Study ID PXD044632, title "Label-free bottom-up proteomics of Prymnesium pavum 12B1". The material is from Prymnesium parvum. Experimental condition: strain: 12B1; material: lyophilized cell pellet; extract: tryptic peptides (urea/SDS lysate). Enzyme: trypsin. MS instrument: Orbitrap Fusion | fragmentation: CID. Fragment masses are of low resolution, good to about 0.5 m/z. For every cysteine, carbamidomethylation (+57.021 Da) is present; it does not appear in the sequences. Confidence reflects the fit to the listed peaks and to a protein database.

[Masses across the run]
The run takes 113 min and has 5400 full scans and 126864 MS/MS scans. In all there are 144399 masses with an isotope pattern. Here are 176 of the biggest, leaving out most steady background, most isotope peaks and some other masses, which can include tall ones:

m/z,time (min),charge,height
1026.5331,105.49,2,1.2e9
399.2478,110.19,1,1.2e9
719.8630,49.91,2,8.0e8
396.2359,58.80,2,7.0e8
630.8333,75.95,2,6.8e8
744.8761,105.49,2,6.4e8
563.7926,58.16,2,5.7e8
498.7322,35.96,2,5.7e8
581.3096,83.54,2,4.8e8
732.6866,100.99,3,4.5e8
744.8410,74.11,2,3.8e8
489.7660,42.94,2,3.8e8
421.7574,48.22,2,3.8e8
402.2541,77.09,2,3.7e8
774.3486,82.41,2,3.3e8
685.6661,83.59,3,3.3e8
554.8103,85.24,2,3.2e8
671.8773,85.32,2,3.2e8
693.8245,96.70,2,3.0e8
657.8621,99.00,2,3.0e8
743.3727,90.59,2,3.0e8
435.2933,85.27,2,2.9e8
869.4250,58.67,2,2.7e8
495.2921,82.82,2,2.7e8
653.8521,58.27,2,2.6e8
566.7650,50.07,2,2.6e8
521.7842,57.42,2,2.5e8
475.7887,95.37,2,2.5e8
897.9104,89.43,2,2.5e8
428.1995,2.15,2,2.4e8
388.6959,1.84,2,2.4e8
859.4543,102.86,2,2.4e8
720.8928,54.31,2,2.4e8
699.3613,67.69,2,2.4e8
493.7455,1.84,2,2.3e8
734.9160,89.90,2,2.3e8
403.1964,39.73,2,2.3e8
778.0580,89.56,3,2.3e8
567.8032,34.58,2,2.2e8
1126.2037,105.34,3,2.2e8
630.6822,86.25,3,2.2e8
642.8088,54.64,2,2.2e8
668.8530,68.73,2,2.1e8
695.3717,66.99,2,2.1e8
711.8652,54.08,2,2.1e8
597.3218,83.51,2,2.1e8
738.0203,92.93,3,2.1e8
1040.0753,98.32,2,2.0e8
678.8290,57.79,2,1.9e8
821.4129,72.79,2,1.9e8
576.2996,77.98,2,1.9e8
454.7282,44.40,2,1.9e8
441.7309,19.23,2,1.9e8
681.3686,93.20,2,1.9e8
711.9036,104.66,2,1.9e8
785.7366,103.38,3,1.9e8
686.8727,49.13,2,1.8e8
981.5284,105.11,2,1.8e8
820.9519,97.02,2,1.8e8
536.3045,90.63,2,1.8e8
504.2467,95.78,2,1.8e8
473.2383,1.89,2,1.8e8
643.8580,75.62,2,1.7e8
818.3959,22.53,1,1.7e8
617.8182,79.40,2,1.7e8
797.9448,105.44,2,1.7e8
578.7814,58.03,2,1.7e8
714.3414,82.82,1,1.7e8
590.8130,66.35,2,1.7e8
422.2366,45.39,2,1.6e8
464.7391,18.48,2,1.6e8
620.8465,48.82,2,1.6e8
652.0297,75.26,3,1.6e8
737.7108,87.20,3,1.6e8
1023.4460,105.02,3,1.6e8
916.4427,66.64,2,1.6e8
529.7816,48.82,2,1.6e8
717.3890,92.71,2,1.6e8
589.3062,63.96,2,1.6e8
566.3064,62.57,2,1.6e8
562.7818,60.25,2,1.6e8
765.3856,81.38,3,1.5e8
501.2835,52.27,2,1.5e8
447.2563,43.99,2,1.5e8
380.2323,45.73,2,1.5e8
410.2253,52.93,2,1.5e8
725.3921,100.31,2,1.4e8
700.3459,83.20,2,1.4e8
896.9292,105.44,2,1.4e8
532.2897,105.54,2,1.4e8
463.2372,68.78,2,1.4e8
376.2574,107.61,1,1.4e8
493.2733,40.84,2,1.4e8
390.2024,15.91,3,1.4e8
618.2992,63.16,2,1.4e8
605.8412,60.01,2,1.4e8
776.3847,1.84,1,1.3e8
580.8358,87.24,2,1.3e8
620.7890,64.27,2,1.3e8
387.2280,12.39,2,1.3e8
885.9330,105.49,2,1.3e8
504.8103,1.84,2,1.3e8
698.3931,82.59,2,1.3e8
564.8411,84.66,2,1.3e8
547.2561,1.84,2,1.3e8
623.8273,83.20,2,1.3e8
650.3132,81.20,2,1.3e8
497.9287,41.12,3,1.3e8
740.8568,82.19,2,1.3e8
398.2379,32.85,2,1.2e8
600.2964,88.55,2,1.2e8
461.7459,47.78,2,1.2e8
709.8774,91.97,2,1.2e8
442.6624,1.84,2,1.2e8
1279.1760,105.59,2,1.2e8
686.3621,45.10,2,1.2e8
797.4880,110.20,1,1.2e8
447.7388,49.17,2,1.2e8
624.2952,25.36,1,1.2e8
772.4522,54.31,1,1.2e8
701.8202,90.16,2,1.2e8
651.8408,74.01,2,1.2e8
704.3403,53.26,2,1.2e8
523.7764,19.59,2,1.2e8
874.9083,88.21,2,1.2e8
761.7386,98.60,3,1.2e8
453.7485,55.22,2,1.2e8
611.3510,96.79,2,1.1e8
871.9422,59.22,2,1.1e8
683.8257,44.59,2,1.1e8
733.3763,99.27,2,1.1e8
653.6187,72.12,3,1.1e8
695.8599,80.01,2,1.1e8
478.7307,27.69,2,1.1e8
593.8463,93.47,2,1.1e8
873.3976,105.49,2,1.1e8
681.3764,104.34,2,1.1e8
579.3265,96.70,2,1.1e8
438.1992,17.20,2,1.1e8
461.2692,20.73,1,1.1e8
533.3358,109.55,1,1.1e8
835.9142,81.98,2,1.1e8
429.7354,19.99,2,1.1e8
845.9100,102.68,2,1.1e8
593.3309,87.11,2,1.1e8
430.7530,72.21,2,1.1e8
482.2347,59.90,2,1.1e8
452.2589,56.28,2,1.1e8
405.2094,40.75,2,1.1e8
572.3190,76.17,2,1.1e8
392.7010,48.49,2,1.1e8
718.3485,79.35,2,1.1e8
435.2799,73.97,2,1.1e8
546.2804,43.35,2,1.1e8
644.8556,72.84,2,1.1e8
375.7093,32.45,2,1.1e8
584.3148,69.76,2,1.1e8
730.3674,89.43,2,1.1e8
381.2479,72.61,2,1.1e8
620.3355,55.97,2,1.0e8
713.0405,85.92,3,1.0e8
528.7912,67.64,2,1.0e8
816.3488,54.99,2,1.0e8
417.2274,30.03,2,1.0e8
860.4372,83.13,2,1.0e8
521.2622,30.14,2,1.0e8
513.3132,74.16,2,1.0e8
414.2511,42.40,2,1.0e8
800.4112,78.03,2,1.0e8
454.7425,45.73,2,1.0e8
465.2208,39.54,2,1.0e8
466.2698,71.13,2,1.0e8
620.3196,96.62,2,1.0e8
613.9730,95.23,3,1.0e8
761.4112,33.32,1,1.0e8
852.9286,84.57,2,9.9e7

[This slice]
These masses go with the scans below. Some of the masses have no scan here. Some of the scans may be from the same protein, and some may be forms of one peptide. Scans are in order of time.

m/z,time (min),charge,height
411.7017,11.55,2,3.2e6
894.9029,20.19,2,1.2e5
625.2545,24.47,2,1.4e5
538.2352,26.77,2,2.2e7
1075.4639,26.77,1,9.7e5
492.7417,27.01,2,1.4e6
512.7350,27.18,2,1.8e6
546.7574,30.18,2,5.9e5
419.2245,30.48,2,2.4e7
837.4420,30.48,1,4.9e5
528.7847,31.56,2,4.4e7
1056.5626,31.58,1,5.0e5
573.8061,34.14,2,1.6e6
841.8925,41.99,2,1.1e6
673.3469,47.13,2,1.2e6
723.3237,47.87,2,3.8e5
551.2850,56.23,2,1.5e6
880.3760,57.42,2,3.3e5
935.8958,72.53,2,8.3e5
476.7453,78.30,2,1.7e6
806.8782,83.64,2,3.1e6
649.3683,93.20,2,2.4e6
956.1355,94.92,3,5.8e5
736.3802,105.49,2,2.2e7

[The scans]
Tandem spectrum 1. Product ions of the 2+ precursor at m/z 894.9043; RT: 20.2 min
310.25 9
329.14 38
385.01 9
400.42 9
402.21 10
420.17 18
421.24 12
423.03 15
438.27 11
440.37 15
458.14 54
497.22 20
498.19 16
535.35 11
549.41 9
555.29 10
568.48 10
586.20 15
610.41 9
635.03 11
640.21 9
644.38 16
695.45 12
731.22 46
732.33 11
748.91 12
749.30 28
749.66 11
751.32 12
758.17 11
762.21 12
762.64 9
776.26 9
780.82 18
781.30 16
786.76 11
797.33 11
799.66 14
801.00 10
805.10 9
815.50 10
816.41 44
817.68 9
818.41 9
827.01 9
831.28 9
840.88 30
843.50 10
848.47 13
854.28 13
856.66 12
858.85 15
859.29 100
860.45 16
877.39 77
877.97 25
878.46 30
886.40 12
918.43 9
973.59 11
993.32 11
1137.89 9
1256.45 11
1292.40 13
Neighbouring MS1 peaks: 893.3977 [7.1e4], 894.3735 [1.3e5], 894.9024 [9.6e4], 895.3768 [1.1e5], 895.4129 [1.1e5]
Peak identities: 400.42 (y4+), 497.22 (y5+ +P), 758.17 (y8+ +SSS), 973.59 (y11+ +AGS), 859.29 (y21++), 816.41 (b11+), 1292.40 (b17+), 458.14 (a7+)
Top candidate: AGGSAAAGSGEAGSSSSPPAGR
Assignment confidence: 90%
Protein: Uncharacterized protein (AB1Y20_010311, A0AB34K404)

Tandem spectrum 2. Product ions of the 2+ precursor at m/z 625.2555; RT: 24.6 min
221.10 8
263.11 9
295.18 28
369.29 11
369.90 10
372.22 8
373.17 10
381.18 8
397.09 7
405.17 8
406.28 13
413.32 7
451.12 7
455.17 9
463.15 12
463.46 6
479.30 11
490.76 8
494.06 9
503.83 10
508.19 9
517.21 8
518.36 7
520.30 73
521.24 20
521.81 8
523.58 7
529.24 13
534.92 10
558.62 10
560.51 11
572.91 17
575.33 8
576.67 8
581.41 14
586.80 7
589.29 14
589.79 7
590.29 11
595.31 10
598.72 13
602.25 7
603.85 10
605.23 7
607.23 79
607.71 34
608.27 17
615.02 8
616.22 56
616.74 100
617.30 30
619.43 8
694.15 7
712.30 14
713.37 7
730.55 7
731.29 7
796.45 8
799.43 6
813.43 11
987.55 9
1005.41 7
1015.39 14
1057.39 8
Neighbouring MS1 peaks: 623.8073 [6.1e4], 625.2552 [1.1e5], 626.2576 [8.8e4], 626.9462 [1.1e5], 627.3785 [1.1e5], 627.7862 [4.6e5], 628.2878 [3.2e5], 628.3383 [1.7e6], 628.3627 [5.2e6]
Peak identities: none
Top candidate: none found

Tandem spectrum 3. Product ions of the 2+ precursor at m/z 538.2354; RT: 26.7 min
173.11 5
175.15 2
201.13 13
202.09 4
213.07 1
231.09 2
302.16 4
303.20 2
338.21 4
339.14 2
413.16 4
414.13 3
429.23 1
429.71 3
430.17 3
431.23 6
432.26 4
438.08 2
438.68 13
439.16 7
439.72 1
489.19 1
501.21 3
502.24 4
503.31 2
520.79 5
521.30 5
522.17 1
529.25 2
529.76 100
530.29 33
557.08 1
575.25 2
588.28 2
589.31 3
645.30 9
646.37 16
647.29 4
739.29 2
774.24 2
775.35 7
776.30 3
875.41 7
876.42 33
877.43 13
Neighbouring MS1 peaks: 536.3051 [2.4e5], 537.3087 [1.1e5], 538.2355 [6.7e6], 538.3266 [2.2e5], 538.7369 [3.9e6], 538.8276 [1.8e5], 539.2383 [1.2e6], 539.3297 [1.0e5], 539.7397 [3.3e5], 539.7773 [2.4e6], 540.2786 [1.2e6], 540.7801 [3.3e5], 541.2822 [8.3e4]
Peak identities: 175.15 (y1+ +R), 338.21 (y2+ +Y), 501.21 (y3+ +Y), 588.28 (y4+ +S), 645.30 (y5+ +G), 774.24 (y6+ +E), 875.41 (y7+ +T), 438.68 (y7++), 201.13 (b2+ +AE), 302.16 (b3+ +T), 431.23 (b4+ +E), 575.25 (b6+ +GS), 413.16 (b4-H2O+), 173.11 (a2+)
Top candidate: AETEGSYYR
Assignment confidence: 99%
Protein: Ribosomal eL28/Mak16 domain-containing protein (AB1Y20_001962, A0AB34J9N1)

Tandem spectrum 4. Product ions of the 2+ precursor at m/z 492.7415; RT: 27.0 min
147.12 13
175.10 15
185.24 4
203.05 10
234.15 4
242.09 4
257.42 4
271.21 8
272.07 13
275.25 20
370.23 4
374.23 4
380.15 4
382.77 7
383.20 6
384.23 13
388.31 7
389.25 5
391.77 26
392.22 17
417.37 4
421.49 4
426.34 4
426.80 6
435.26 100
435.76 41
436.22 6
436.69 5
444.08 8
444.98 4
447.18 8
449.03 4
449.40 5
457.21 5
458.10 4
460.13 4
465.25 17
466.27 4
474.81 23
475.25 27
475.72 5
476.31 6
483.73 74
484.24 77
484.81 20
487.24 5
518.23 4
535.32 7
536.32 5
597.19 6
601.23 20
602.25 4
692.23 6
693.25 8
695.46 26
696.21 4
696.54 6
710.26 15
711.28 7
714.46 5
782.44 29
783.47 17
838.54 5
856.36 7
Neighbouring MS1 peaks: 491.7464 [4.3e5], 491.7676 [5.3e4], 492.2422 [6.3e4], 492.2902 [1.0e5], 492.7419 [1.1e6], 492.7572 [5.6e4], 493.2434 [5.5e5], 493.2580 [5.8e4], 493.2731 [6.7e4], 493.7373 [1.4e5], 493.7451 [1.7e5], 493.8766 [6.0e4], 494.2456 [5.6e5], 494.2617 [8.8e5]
Peak identities: 147.12 (y1+ +K), 275.25 (y2+ +K), 388.31 (y3+ +L), 535.32 (y4+ +F), 695.46 (y5+ +C), 782.44 (y6+ +S), 391.77 (y6++), 435.26 (y7++ +S), 203.05 (b2+ +DS), 597.19 (b5+ +SCF), 710.26 (b6+ +L), 272.07 (b3-H2O+), 692.23 (b6-H2O+), 175.10 (a2+), 483.73 (p-H2O++), 711.28 (b6+ isotope), 783.47 (y6+ isotope)
Top candidate: DSSCFLKK
Assignment confidence: 99%
Protein: Ribosomal eL28/Mak16 domain-containing protein (AB1Y20_001962, A0AB34J9N1)

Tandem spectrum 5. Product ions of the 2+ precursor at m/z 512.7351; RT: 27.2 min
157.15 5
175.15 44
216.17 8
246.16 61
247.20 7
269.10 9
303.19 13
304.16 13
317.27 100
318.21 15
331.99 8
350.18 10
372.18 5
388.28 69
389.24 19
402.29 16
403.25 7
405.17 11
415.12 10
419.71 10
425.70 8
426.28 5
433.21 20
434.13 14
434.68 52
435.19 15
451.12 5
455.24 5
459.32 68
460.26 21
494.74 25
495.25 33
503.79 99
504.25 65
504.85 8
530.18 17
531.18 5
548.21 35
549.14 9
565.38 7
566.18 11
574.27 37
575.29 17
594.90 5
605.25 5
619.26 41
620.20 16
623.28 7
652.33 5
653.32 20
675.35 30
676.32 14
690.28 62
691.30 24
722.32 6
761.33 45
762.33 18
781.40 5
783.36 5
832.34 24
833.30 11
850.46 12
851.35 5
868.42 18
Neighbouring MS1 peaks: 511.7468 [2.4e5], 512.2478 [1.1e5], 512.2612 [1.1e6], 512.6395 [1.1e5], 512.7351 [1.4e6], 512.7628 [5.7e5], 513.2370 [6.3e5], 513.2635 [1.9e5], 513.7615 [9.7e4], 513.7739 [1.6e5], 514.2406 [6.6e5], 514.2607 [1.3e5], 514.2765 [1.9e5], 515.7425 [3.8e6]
Peak identities: 175.15 (y1+ +R), 246.16 (y2+ +A), 317.27 (y3+ +A), 388.28 (y4+ +A), 459.32 (y5+ +A), 574.27 (y6+ +D), 675.35 (y7+ +T), 419.71 (y8++ +Y), 350.18 (b3+ +EGY), 451.12 (b4+ +T), 566.18 (b5+ +D), 850.46 (b9+), 157.15 (y1-H2O+), 433.21 (b4-H2O+), 548.21 (b5-H2O+), 619.26 (b6-H2O+), 690.28 (b7-H2O+), 761.33 (b8-H2O+), 832.34 (b9-H2O+), 503.79 (p-H2O++), 389.24 (y4+ isotope), 460.26 (y5+ isotope), 549.14 (b5-H2O+ isotope), 575.29 (y6+ isotope), 620.20 (b6-H2O+ isotope), 676.32 (y7+ isotope), 691.30 (b7-H2O+ isotope), 762.33 (b8-H2O+ isotope), 833.30 (b9-H2O+ isotope), 851.35 (b9+ isotope)
Top candidate: EGYTDAAAAR
Assignment confidence: 99%
Protein: ABM domain-containing protein (AB1Y20_012201, A0AB34IP40)

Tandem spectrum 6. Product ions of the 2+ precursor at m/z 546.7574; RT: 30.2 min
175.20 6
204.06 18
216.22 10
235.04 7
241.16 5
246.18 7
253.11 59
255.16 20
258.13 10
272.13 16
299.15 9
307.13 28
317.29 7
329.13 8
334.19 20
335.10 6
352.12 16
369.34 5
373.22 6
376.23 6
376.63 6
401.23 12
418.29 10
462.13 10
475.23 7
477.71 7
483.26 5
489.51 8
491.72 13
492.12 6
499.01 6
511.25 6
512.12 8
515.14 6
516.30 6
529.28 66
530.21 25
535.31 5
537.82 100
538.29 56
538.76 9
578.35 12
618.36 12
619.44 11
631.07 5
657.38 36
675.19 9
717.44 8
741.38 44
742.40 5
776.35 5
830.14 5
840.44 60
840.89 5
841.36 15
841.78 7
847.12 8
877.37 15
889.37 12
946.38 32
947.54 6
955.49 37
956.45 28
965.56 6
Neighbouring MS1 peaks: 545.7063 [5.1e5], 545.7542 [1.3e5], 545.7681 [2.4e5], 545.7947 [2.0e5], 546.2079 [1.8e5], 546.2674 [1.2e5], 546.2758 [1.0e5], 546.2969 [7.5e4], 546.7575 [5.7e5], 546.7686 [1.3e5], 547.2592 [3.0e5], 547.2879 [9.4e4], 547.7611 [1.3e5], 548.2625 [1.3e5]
Peak identities: 204.06 (y2+ +GK), 317.29 (y3+ +L), 418.29 (y4+ +T), 578.35 (y5+ +C), 741.38 (y6+ +Y), 840.44 (y7+ +V), 955.49 (y8+ +D), 253.11 (b2+ +HD), 352.12 (b3+ +V), 515.14 (b4+ +Y), 258.13 (b4++), 675.19 (b5+ +C), 776.35 (b6+ +T), 889.37 (b7+ +L), 946.38 (b8+ +G), 299.15 (y3-H2O+), 401.23 (y4-NH3+), 235.04 (b2-H2O+), 334.19 (b3-H2O+), 537.82 (p-H2O++), 742.40 (y6+ isotope), 947.54 (b8+ isotope), 956.45 (y8+ isotope)
Top candidate: HDVYCTLGK
Assignment confidence: 99%
Protein: Ion transport domain-containing protein (AB1Y20_010086, A0AB34K3W2)

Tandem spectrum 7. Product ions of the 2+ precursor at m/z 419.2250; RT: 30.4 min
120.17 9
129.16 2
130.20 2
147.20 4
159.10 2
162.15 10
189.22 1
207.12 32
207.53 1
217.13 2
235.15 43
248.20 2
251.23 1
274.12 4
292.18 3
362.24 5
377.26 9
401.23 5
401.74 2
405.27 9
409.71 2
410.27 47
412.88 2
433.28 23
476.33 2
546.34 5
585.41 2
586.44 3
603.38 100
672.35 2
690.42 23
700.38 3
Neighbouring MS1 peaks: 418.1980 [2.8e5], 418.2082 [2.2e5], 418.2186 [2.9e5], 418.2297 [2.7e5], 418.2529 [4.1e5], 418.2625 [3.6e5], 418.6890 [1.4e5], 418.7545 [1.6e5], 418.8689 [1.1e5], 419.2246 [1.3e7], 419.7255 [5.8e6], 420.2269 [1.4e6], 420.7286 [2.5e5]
Peak identities: 147.20 (y1+ +K), 248.20 (y2+ +T), 362.24 (y3+ +N), 433.28 (y4+ +A), 546.34 (y5+ +L), 603.38 (y6+ +G), 690.42 (y7+ +S), 235.15 (b2+ +FS), 292.18 (b3+ +G), 405.27 (b4+ +L), 476.33 (b5+ +A), 129.16 (y1-H2O+), 585.41 (y6-H2O+), 586.44 (y6-NH3+), 274.12 (b3-H2O+), 207.12 (a2+), 377.26 (a4+), 410.27 (p-H2O++)
Top candidate: FSGLANTK
Assignment confidence: 99%
Protein: Ribosomal eL28/Mak16 domain-containing protein (AB1Y20_001962, A0AB34J9N1)

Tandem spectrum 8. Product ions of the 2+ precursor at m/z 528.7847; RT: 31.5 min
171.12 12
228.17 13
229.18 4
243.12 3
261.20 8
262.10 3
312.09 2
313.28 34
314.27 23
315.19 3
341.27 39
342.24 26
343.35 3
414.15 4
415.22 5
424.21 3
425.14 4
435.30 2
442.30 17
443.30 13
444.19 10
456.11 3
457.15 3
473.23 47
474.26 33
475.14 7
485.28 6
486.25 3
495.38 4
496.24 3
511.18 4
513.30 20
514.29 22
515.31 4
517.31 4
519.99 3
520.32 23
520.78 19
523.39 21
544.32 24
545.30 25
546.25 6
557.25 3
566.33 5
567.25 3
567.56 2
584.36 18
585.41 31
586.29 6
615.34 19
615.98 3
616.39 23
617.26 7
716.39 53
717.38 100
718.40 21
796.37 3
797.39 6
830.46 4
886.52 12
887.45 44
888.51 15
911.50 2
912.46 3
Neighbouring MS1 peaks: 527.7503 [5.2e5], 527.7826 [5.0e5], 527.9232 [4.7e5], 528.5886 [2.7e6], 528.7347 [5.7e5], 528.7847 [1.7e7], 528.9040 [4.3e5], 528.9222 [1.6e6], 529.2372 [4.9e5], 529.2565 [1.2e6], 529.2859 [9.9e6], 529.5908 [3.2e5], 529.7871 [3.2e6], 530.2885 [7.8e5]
Peak identities: 261.20 (y2+ +NK), 473.23 (y4+ +PD), 544.32 (y5+ +A), 615.34 (y6+ +A), 716.39 (y7+ +T), 415.22 (y8++ +I), 886.52 (y9+ +G), 171.12 (b2+ +AV), 228.17 (b3+ +G), 341.27 (b4+ +I), 442.30 (b5+ +T), 513.30 (b6+ +A), 584.36 (b7+ +A), 796.37 (b9+ +PD), 243.12 (y2-H2O+), 424.21 (b5-H2O+), 495.38 (b6-H2O+), 566.33 (b7-H2O+), 313.28 (a4+)
Top candidate: AVGITAAPDNK
Assignment confidence: 99%
Protein: Ribosomal eL28/Mak16 domain-containing protein (AB1Y20_001962, A0AB34J9N1)

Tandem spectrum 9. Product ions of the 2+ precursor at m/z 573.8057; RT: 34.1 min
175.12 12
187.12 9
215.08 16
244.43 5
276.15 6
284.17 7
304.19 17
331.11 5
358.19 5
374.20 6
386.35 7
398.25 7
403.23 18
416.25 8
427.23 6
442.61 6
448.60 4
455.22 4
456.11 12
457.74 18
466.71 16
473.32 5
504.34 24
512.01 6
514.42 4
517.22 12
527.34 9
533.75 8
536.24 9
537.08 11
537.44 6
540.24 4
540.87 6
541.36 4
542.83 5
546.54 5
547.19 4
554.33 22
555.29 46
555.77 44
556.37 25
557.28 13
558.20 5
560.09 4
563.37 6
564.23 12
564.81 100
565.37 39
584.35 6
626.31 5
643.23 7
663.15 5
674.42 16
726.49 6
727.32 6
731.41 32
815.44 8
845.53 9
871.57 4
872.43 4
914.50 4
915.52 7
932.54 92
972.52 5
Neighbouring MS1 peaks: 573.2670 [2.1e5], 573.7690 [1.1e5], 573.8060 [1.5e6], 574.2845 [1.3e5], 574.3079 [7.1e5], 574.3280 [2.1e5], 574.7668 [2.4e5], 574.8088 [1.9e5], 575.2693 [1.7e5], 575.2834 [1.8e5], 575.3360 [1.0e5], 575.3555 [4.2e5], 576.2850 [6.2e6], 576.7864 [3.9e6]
Peak identities: 175.12 (y1+ +R), 304.19 (y2+ +E), 403.23 (y3+ +V), 504.34 (y4+ +T), 674.42 (y6+ +VA), 731.41 (y7+ +G), 845.53 (y8+ +N), 932.54 (y9+ +S), 466.71 (y9++), 517.22 (y10++ +T), 215.08 (b2+ +LT), 416.25 (b4+ +SN), 473.32 (b5+ +G), 972.52 (b10+), 914.50 (y9-H2O+), 915.52 (y9-NH3+), 457.74 (y9-H2O++), 284.17 (b3-H2O+), 398.25 (b4-H2O+), 455.22 (b5-H2O+), 554.33 (b6-H2O+), 555.29 (b6-NH3+), 626.31 (b7-NH3+), 726.49 (b8-H2O+), 187.12 (a2+), 564.81 (p-H2O++)
Top candidate: LTSNGVATVER
Assignment confidence: 99%
Protein: ABM domain-containing protein (AB1Y20_012201, A0AB34IP40)

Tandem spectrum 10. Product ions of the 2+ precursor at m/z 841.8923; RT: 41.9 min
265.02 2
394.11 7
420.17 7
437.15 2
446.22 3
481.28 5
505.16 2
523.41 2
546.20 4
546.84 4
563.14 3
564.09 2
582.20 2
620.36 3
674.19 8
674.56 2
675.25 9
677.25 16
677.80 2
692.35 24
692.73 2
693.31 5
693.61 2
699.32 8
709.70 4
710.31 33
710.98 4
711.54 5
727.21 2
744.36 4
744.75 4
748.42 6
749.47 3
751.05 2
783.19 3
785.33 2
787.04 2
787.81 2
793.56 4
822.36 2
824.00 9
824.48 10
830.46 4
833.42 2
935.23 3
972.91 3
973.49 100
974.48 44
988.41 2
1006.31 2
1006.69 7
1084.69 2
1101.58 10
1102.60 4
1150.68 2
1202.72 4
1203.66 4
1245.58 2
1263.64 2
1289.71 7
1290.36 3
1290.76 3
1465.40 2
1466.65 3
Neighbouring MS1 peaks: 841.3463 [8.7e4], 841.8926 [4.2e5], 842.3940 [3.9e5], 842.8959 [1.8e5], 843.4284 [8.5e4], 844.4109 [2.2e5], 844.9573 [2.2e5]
Peak identities: 420.17 (y4+), 620.36 (y6+ +SL), 677.25 (y7+ +G), 748.42 (y8+ +A), 973.49 (y10+ +PQ), 1101.58 (y11+ +Q), 1202.72 (y12+ +T), 1289.71 (y13+ +S), 394.11 (b3+ +TYE), 481.28 (b4+ +S), 582.20 (b5+ +T), 710.31 (b6+ +Q), 1006.31 (b9+ +PQA), 1150.68 (b11+ +GS), 1263.64 (b12+ +L), 1084.69 (y11-NH3+), 692.35 (b6-H2O+), 988.41 (b9-H2O+), 1245.58 (b12-H2O+), 749.47 (y8+ isotope), 974.48 (y10+ isotope), 1102.60 (y11+ isotope), 1203.66 (y12+ isotope)
Top candidate: TYESTQPQAGSLSDAK
Assignment confidence: 99%
Protein: Ion transport domain-containing protein (AB1Y20_010086, A0AB34K3W2)

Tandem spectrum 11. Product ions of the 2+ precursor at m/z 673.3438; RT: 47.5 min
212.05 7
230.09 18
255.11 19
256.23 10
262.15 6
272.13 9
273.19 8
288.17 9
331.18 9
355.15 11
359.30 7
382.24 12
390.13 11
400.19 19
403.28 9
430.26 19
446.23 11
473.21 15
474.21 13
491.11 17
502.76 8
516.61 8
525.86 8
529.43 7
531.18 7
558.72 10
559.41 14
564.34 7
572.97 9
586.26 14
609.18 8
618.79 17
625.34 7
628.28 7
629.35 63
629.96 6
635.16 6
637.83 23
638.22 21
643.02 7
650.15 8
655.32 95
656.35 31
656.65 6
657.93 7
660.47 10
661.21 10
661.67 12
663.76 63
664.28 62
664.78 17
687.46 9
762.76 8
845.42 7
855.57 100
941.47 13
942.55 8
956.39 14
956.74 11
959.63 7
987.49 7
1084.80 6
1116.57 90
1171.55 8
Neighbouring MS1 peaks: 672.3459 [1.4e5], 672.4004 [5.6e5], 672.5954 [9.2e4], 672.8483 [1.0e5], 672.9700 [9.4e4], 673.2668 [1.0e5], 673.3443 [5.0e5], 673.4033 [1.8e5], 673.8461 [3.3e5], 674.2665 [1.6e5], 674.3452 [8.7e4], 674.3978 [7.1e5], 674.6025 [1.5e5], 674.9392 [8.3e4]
Peak identities: 288.17 (y2+ +IR), 359.30 (y3+ +A), 430.26 (y4+ +A), 529.43 (y5+ +V), 586.26 (y6+ +G), 687.46 (y7+ +T), 855.57 (y9+ +PA), 956.39 (y10+ +T), 1116.57 (y11+ +C), 558.72 (y11++), 230.09 (b2+ +TQ), 390.13 (b3+ +C), 491.11 (b4+ +T), 987.49 (b10+), 1171.55 (b12+ +AI), 212.05 (b2-H2O+), 473.21 (b4-H2O+), 664.28 (p-H2O++)
Top candidate: TQCTPATGVAAIR
Assignment confidence: 99%
Protein: Uncharacterized protein (AB1Y20_022373, A0AB34JHD2)

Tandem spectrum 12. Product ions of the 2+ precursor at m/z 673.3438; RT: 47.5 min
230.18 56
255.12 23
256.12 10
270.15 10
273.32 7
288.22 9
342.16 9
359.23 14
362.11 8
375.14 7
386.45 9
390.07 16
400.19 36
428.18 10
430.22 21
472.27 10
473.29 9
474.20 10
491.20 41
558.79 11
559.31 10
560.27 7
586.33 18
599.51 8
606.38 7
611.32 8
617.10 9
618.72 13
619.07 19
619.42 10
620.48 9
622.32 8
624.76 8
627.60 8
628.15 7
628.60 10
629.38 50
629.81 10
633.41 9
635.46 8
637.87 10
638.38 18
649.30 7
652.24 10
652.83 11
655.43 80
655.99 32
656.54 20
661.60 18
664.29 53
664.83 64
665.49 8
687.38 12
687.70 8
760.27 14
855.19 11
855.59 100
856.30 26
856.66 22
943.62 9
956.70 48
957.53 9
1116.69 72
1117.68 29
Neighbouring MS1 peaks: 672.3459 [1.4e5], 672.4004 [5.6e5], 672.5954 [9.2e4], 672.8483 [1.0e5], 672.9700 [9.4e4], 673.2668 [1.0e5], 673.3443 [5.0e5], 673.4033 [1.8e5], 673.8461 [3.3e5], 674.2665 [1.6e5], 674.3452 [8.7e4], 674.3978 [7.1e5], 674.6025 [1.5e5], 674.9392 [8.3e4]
The same precursor as scan 11 and at about the same time. The peaks in common include scan 11's y3+, y4+, y6+, y7+, y9+, y10+, y11+ and y11++.
Peak identities: 288.22 (y2+ +IR), 359.23 (y3+ +A), 430.22 (y4+ +A), 586.33 (y6+ +GV), 687.38 (y7+ +T), 855.59 (y9+ +PA), 956.70 (y10+ +T), 1116.69 (y11+ +C), 558.79 (y11++), 230.18 (b2+ +TQ), 390.07 (b3+ +C), 491.20 (b4+ +T), 760.27 (b7+ +PAT), 270.15 (y2-H2O+), 342.16 (y3-NH3+), 474.20 (b4-NH3+), 362.11 (a3+), 664.83 (p-H2O++), 957.53 (y10+ isotope), 1117.68 (y11+ isotope)
Top candidate: TQCTPATGVAAIR
Assignment confidence: 99%
Protein: Uncharacterized protein (AB1Y20_022373, A0AB34JHD2)

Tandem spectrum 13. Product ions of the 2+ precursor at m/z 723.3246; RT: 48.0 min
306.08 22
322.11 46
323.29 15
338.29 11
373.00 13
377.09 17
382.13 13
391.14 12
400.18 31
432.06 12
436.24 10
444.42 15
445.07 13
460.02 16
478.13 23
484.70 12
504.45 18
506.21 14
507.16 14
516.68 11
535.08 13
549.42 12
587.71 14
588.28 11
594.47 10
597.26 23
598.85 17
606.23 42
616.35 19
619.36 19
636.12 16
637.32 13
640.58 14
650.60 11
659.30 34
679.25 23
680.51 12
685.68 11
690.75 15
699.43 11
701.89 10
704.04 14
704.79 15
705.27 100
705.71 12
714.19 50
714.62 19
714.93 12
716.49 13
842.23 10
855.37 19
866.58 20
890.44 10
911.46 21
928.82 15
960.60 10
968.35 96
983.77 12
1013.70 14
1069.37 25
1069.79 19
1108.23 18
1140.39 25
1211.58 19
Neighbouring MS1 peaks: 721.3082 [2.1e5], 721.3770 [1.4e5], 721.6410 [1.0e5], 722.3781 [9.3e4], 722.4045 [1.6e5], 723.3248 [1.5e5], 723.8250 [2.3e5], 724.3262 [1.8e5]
Peak identities: 338.29 (y2+ +YR), 911.46 (y7+), 968.35 (y8+ +G), 484.70 (y8++), 1069.37 (y9+ +T), 1140.39 (y10+ +A), 1211.58 (y11+ +A), 606.23 (y11++), 306.08 (b3+ +YAA), 377.09 (b4+ +A), 478.13 (b5+ +T), 1108.23 (b11+), 460.02 (b5-H2O+), 535.08 (b6+ or y9++), 714.19 (p-H2O++)
Top candidate: YAAATGCNGELYR
Assignment confidence: 99%
Protein: PPIase cyclophilin-type domain-containing protein (AB1Y20_003903, A0AB34J874)

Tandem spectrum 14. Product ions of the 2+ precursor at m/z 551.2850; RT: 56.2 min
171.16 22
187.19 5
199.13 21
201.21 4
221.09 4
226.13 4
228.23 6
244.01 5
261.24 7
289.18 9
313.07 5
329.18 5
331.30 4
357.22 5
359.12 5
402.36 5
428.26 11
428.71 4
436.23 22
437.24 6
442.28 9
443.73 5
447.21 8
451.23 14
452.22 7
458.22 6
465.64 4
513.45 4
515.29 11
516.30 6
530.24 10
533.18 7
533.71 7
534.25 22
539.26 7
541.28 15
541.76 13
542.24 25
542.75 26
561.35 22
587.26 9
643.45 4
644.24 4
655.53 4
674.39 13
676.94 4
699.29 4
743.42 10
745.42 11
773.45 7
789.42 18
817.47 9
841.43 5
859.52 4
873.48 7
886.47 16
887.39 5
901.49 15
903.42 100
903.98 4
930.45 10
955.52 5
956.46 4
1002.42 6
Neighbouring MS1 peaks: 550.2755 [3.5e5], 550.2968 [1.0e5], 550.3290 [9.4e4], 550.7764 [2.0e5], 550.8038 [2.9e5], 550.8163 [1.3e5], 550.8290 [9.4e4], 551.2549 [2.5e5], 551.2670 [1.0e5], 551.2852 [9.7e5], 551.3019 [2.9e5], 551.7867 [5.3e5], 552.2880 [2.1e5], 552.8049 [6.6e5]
Peak identities: 261.24 (y2+ +NK), 447.21 (y3+ +W), 561.35 (y4+ +N), 674.39 (y5+ +L), 789.42 (y6+ +D), 903.42 (y7+ +N), 199.13 (b2+ +VV), 313.07 (b3+ +N), 428.26 (b4+ +D), 541.28 (b5+ +L), 841.43 (b7+ +NW), 955.52 (b8+ +N), 886.47 (y7-NH3+), 171.16 (a2+), 542.24 (p-H2O++), 887.39 (y7-NH3+ isotope)
Top candidate: VVNDLNWNK
Assignment confidence: 99%
Protein: Ion transport domain-containing protein (AB1Y20_010086, A0AB34K3W2)

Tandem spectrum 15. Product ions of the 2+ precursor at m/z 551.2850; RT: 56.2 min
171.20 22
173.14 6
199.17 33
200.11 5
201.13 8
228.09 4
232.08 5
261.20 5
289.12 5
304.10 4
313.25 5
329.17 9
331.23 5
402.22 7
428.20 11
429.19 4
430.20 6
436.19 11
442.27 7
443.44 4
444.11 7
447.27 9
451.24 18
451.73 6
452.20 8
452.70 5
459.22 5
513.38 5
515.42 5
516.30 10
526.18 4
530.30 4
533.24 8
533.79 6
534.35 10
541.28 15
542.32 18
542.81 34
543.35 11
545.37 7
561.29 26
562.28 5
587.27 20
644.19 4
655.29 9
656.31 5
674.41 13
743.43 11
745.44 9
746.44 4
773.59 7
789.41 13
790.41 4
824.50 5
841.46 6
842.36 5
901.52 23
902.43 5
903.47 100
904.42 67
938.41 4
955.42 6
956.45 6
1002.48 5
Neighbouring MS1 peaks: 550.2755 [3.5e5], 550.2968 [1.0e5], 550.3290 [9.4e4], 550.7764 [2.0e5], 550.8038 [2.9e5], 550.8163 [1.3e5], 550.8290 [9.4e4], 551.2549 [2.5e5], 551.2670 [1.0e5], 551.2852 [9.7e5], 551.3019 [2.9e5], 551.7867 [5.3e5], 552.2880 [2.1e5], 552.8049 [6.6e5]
The same precursor as scan 14 and at about the same time. Shared peaks include that scan's b7+, b8+, y2+, y3+, y4+, y5+, y6+ and y7+.
Peak identities: 261.20 (y2+ +NK), 447.27 (y3+ +W), 561.29 (y4+ +N), 674.41 (y5+ +L), 789.41 (y6+ +D), 903.47 (y7+ +N), 1002.48 (y8+ +V), 199.17 (b2+ +VV), 313.25 (b3+ +N), 428.20 (b4+ +D), 541.28 (b5+ +L), 655.29 (b6+ +N), 841.46 (b7+ +W), 955.42 (b8+ +N), 430.20 (y3-NH3+), 824.50 (b7-NH3+), 938.41 (b8-NH3+), 171.20 (a2+), 542.32 (p-H2O++), 562.28 (y4+ isotope), 656.31 (b6+ isotope), 790.41 (y6+ isotope), 904.42 (y7+ isotope)
Top candidate: VVNDLNWNK
Assignment confidence: 99%
Protein: Ion transport domain-containing protein (AB1Y20_010086, A0AB34K3W2)

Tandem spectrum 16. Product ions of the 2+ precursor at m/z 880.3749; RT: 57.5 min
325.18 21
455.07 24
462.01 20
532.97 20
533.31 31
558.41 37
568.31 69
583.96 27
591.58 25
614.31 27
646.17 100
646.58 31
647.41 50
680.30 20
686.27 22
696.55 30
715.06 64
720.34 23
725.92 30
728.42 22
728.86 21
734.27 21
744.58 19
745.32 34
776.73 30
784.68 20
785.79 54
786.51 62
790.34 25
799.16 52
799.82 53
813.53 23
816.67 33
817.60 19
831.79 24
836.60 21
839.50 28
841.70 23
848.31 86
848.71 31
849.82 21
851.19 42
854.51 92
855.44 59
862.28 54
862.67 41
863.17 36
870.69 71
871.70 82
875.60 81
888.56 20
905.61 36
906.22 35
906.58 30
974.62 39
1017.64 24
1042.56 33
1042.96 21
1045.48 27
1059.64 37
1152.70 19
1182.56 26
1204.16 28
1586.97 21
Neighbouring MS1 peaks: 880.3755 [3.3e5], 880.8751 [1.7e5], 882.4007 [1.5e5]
Peak identities: 646.17 (y6+), 875.60 (y8+ +ND), 974.62 (y9+ +V), 1045.48 (y10+ +A), 1182.56 (y11+ +H), 728.42 (y14++ +SGE), 785.79 (y15++ +D), 715.06 (b6+), 871.70 (p-H2O++)
Top candidate: (+42.01)-M(+15.99)DSGEHAVNDATGLER
Assignment confidence: 99%
Protein: Ion transport domain-containing protein (AB1Y20_010086, A0AB34K3W2)

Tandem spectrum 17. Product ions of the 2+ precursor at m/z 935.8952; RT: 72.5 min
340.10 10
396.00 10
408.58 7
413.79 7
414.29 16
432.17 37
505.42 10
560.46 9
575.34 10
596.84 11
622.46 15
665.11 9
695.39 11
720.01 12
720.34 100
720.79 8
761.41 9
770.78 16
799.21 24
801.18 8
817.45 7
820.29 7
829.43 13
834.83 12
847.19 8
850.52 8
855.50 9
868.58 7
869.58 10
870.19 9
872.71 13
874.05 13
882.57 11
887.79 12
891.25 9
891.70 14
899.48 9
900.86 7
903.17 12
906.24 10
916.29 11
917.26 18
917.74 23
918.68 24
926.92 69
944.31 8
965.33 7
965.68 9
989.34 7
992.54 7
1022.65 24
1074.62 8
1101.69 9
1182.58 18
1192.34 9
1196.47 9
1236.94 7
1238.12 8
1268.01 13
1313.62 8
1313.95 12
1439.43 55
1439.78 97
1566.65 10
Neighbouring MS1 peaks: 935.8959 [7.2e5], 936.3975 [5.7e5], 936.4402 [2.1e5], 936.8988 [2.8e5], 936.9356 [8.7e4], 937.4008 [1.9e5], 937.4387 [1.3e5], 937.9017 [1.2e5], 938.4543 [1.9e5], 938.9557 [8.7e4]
Peak identities: 505.42 (y5+), 868.58 (y8+ +TFD), 965.68 (y9+ +P), 1022.65 (y10+ +G), 1182.58 (y11+ +C), 1439.78 (y13+ +PC), 720.34 (y13++), 770.78 (y14++ +T), 834.83 (y16++ +AG), 432.17 (b5+), 906.24 (b9+), 1566.65 (b15+), 850.52 (y8-H2O+), 869.58 (y17-H2O++), 414.29 (b5-H2O+), 926.92 (p-H2O++)
Top candidate: DSAGTPCCGPTFDSLASK
Assignment confidence: 99%
Protein: Ion transport domain-containing protein (AB1Y20_010086, A0AB34K3W2)

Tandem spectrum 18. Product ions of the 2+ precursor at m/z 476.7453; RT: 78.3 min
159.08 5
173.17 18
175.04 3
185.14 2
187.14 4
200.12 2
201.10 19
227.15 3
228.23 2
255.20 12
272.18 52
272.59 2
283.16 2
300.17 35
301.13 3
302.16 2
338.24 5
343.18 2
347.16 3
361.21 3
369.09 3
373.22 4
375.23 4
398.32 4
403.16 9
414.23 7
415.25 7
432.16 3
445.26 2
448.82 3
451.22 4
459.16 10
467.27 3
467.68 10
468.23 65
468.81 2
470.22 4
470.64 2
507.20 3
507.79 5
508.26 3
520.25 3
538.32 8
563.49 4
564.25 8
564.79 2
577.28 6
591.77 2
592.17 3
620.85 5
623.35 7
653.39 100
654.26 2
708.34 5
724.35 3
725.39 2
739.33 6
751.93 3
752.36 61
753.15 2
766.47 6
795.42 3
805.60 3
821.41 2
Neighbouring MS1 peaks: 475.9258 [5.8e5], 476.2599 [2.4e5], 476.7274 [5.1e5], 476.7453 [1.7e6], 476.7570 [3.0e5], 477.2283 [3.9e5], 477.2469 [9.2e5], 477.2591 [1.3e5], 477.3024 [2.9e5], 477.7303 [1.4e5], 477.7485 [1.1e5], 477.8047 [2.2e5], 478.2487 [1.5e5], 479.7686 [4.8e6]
Peak identities: 338.24 (y2+ +YR), 451.22 (y3+ +L), 538.32 (y4+ +S), 653.39 (y5+ +D), 766.47 (y6+ +I), 300.17 (b2+ +WI), 415.25 (b3+ +D), 272.18 (a2+), 468.23 (p-H2O++), 654.26 (y5+ isotope)
Top candidate: WIDSLYR
Assignment confidence: 99%
Protein: Ion transport domain-containing protein (AB1Y20_010086, A0AB34K3W2)

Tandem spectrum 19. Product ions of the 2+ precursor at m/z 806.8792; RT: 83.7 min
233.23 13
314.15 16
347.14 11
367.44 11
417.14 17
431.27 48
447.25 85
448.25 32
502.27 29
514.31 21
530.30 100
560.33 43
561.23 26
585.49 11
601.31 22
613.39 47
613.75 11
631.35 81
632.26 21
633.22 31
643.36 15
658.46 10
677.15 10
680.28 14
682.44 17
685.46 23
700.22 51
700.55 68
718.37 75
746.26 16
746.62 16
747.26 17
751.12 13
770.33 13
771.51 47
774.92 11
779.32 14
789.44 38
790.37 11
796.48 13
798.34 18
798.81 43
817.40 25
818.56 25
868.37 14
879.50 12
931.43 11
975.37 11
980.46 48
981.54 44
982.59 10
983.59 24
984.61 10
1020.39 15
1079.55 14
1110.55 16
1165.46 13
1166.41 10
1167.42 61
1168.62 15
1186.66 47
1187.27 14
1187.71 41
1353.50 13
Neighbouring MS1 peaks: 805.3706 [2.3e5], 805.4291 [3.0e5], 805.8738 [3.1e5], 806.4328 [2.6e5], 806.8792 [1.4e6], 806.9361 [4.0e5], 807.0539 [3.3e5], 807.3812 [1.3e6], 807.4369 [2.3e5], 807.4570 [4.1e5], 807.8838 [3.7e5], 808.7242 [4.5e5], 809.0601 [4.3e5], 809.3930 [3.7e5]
Peak identities: 447.25 (y4+), 560.33 (y5+ +I), 631.35 (y6+ +A), 746.26 (y7+ +D), 817.40 (y8+ +A), 980.46 (y9+ +Y), 633.22 (b5+), 796.48 (b6+ +Y), 779.32 (b6-NH3+), 233.23 (a2+), 347.14 (a3+), 448.25 (y4+ isotope), 632.26 (y6+ isotope)
Top candidate: LFNEEYADAITNGR
Assignment confidence: 99%
Protein: Ion transport domain-containing protein (AB1Y20_010086, A0AB34K3W2)

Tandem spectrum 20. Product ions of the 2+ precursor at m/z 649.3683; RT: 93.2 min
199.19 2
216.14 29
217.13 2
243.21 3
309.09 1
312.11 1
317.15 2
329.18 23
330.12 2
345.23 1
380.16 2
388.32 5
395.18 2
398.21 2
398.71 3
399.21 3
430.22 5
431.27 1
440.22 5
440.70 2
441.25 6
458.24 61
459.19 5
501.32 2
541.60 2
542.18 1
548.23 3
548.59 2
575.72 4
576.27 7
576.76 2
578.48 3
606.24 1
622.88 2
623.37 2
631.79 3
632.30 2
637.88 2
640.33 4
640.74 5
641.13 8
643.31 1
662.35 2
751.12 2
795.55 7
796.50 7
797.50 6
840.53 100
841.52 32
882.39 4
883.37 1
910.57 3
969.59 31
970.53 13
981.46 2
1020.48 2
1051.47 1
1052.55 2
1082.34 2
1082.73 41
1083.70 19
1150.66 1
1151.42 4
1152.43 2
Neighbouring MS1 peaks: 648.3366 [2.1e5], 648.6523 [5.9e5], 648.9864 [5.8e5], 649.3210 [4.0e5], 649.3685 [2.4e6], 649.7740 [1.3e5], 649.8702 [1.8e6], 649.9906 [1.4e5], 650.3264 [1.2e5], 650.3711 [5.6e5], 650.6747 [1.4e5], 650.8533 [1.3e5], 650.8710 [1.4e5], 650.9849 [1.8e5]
Peak identities: 317.15 (y3+ +GLK), 388.32 (y4+ +A), 501.32 (y5+ +L), 840.53 (y8+ +PEL), 969.59 (y9+ +E), 1082.73 (y10+ +L), 216.14 (b2+ +SQ), 329.18 (b3+ +L), 458.24 (b4+ +E), 910.57 (b8+), 981.46 (b9+ +A), 243.21 (y2-NH3+), 440.22 (b4-H2O+), 441.25 (b4-NH3+), 430.22 (a4+), 641.13 (p-NH3++), 459.19 (b4+ isotope), 841.52 (y8+ isotope), 970.53 (y9+ isotope), 1083.70 (y10+ isotope)
Top candidate: SQLEPELLAGLK
Assignment confidence: 99%
Protein: Ion transport domain-containing protein (AB1Y20_010086, A0AB34K3W2)

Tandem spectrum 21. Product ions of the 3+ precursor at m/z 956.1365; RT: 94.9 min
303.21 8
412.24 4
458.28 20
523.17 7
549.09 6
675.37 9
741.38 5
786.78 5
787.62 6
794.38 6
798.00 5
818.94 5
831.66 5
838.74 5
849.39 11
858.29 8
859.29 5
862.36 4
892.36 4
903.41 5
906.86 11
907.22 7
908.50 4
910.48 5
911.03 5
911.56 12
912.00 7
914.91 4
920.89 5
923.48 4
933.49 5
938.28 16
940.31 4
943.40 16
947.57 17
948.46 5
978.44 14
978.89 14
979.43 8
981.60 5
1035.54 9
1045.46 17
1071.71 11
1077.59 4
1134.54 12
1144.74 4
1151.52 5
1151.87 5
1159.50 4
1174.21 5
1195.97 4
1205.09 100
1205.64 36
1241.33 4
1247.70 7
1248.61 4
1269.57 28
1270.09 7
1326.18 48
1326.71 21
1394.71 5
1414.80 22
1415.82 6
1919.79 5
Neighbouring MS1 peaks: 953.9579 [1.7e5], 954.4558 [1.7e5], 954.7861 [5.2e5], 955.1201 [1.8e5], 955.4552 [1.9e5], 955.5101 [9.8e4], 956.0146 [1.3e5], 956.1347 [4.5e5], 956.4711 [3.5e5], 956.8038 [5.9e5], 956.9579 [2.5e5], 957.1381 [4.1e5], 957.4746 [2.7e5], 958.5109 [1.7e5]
Against scan 20, the neutral mass is about 1568.67 Da heavier. Shared peaks include that scan's b4+, b8+ and b9+.
Peak identities: 303.21 (y2+ +QR), 675.37 (y5+ +EQD), 1045.46 (y9+), 523.17 (y9++), 794.38 (y14++), 858.29 (y15++ +K), 914.91 (y16++ +L), 943.40 (y17++ +G), 978.89 (y18++ +A), 1035.54 (y19++ +L), 1205.09 (y22++ +PEL), 1326.18 (y24++ +LE), 458.28 (b4+), 910.48 (b8+), 981.60 (b9+ +A), 1151.52 (b11+ +GL), 1394.71 (b13+ +KD), 911.56 (b17++), 849.39 (y15-H2O++), 1134.54 (b11-NH3+), 1269.57 (y23++ or y11-H2O+)
Top candidate: SQLEPELLAGLKDGQLESPGEEQDQR
Assignment confidence: 99%
Protein: Ion transport domain-containing protein (AB1Y20_010086, A0AB34K3W2)

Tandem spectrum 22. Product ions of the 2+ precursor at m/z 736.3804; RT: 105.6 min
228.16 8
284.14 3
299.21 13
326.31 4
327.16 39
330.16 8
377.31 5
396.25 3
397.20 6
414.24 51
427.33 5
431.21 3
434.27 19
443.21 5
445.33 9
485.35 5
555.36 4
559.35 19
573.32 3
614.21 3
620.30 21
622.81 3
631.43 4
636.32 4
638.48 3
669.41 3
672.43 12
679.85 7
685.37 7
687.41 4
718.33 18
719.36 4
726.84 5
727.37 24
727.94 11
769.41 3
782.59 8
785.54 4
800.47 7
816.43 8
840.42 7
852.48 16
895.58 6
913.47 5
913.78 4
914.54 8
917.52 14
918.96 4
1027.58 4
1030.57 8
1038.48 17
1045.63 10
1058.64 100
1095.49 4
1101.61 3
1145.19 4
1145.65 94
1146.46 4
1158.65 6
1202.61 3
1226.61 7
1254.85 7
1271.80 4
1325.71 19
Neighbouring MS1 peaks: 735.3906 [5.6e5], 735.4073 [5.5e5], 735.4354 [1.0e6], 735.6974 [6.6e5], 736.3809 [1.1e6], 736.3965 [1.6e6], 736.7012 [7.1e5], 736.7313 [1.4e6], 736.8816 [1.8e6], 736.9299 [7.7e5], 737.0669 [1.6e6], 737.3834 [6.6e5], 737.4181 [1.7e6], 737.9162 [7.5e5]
Peak identities: 377.31 (y3+ +MVK), 434.27 (y4+ +G), 620.30 (y5+ +W), 1058.64 (y9+), 1145.65 (y10+ +S), 573.32 (y10++), 228.16 (b2+ +(+42.01)-AN), 327.16 (b3+ +V), 414.24 (b4+ +S), 852.48 (b8+), 1038.48 (b9+ +W), 1095.49 (b10+ +G), 1226.61 (b11+ +M), 1325.71 (b12+ +V), 396.25 (b4-H2O+), 397.20 (b4-NH3+), 299.21 (a3+), 727.37 (p-H2O++), 1146.46 (y10+ isotope)
Top candidate: (+42.01)-ANVSPDLLWGMVK
Assignment confidence: 99%
Protein: Ribosomal eL28/Mak16 domain-containing protein (AB1Y20_001962, A0AB34J9N1)

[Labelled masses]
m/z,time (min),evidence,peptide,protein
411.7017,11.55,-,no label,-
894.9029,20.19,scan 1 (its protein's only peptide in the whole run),AGGSAAAGSGEAGSSSSPPAGR,Uncharacterized protein (A0AB34K404) (rests on one peptide)
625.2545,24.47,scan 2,no label,-
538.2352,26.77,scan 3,AETEGSYYR,Ribosomal eL28/Mak16 domain-containing protein (A0AB34J9N1)
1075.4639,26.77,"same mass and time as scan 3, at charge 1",AETEGSYYR,Ribosomal eL28/Mak16 domain-containing protein (A0AB34J9N1)
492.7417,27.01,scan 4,DSSCFLKK,Ribosomal eL28/Mak16 domain-containing protein (A0AB34J9N1)
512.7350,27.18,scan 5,EGYTDAAAAR,ABM domain-containing protein (A0AB34IP40)
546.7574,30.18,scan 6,HDVYCTLGK,Ion transport domain-containing protein (A0AB34K3W2)
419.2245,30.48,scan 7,FSGLANTK,Ribosomal eL28/Mak16 domain-containing protein (A0AB34J9N1)
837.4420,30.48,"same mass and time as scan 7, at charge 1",FSGLANTK,Ribosomal eL28/Mak16 domain-containing protein (A0AB34J9N1)
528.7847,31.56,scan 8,AVGITAAPDNK,Ribosomal eL28/Mak16 domain-containing protein (A0AB34J9N1)
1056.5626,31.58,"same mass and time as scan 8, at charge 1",AVGITAAPDNK,Ribosomal eL28/Mak16 domain-containing protein (A0AB34J9N1)
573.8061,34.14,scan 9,LTSNGVATVER,ABM domain-containing protein (A0AB34IP40)
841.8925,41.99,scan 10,TYESTQPQAGSLSDAK,Ion transport domain-containing protein (A0AB34K3W2)
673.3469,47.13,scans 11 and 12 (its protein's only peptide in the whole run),TQCTPATGVAAIR,Uncharacterized protein (A0AB34JHD2) (rests on one peptide)
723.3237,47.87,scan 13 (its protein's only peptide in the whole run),YAAATGCNGELYR,PPIase cyclophilin-type domain-containing protein (A0AB34J874) (rests on one peptide)
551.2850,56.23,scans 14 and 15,VVNDLNWNK,Ion transport domain-containing protein (A0AB34K3W2)
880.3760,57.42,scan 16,(+42.01)-M(+15.99)DSGEHAVNDATGLER,Ion transport domain-containing protein (A0AB34K3W2)
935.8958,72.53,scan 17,DSAGTPCCGPTFDSLASK,Ion transport domain-containing protein (A0AB34K3W2)
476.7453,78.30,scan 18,WIDSLYR,Ion transport domain-containing protein (A0AB34K3W2)
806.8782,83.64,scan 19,LFNEEYADAITNGR,Ion transport domain-containing protein (A0AB34K3W2)
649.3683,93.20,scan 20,SQLEPELLAGLK,Ion transport domain-containing protein (A0AB34K3W2)
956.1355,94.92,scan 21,SQLEPELLAGLKDGQLESPGEEQDQR,Ion transport domain-containing protein (A0AB34K3W2)
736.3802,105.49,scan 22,(+42.01)-ANVSPDLLWGMVK,Ribosomal eL28/Mak16 domain-containing protein (A0AB34J9N1)

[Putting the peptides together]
- Scans 3, 4, 7, 8 and 22: 5 peptides of Ribosomal eL28/Mak16 domain-containing protein (AB1Y20_001962, A0AB34J9N1). These scans cover residues 2-22, 53-71 and 110-118 of its 139 residues.
- Scans 5 and 9: 2 peptides of ABM domain-containing protein (AB1Y20_012201, A0AB34IP40). These scans cover residues 89-98 and 238-248 of its 288 residues.
- Scans 6, 10, 14, 15, 16, 17, 18, 19, 20 and 21: 9 peptides of Ion transport domain-containing protein (AB1Y20_010086, A0AB34K3W2). These scans cover residues 1-16, 107-115, 223-240, 378-391, 983-998, 1044-1050, 1061-1086 and 1096-1104 of its 1115 residues.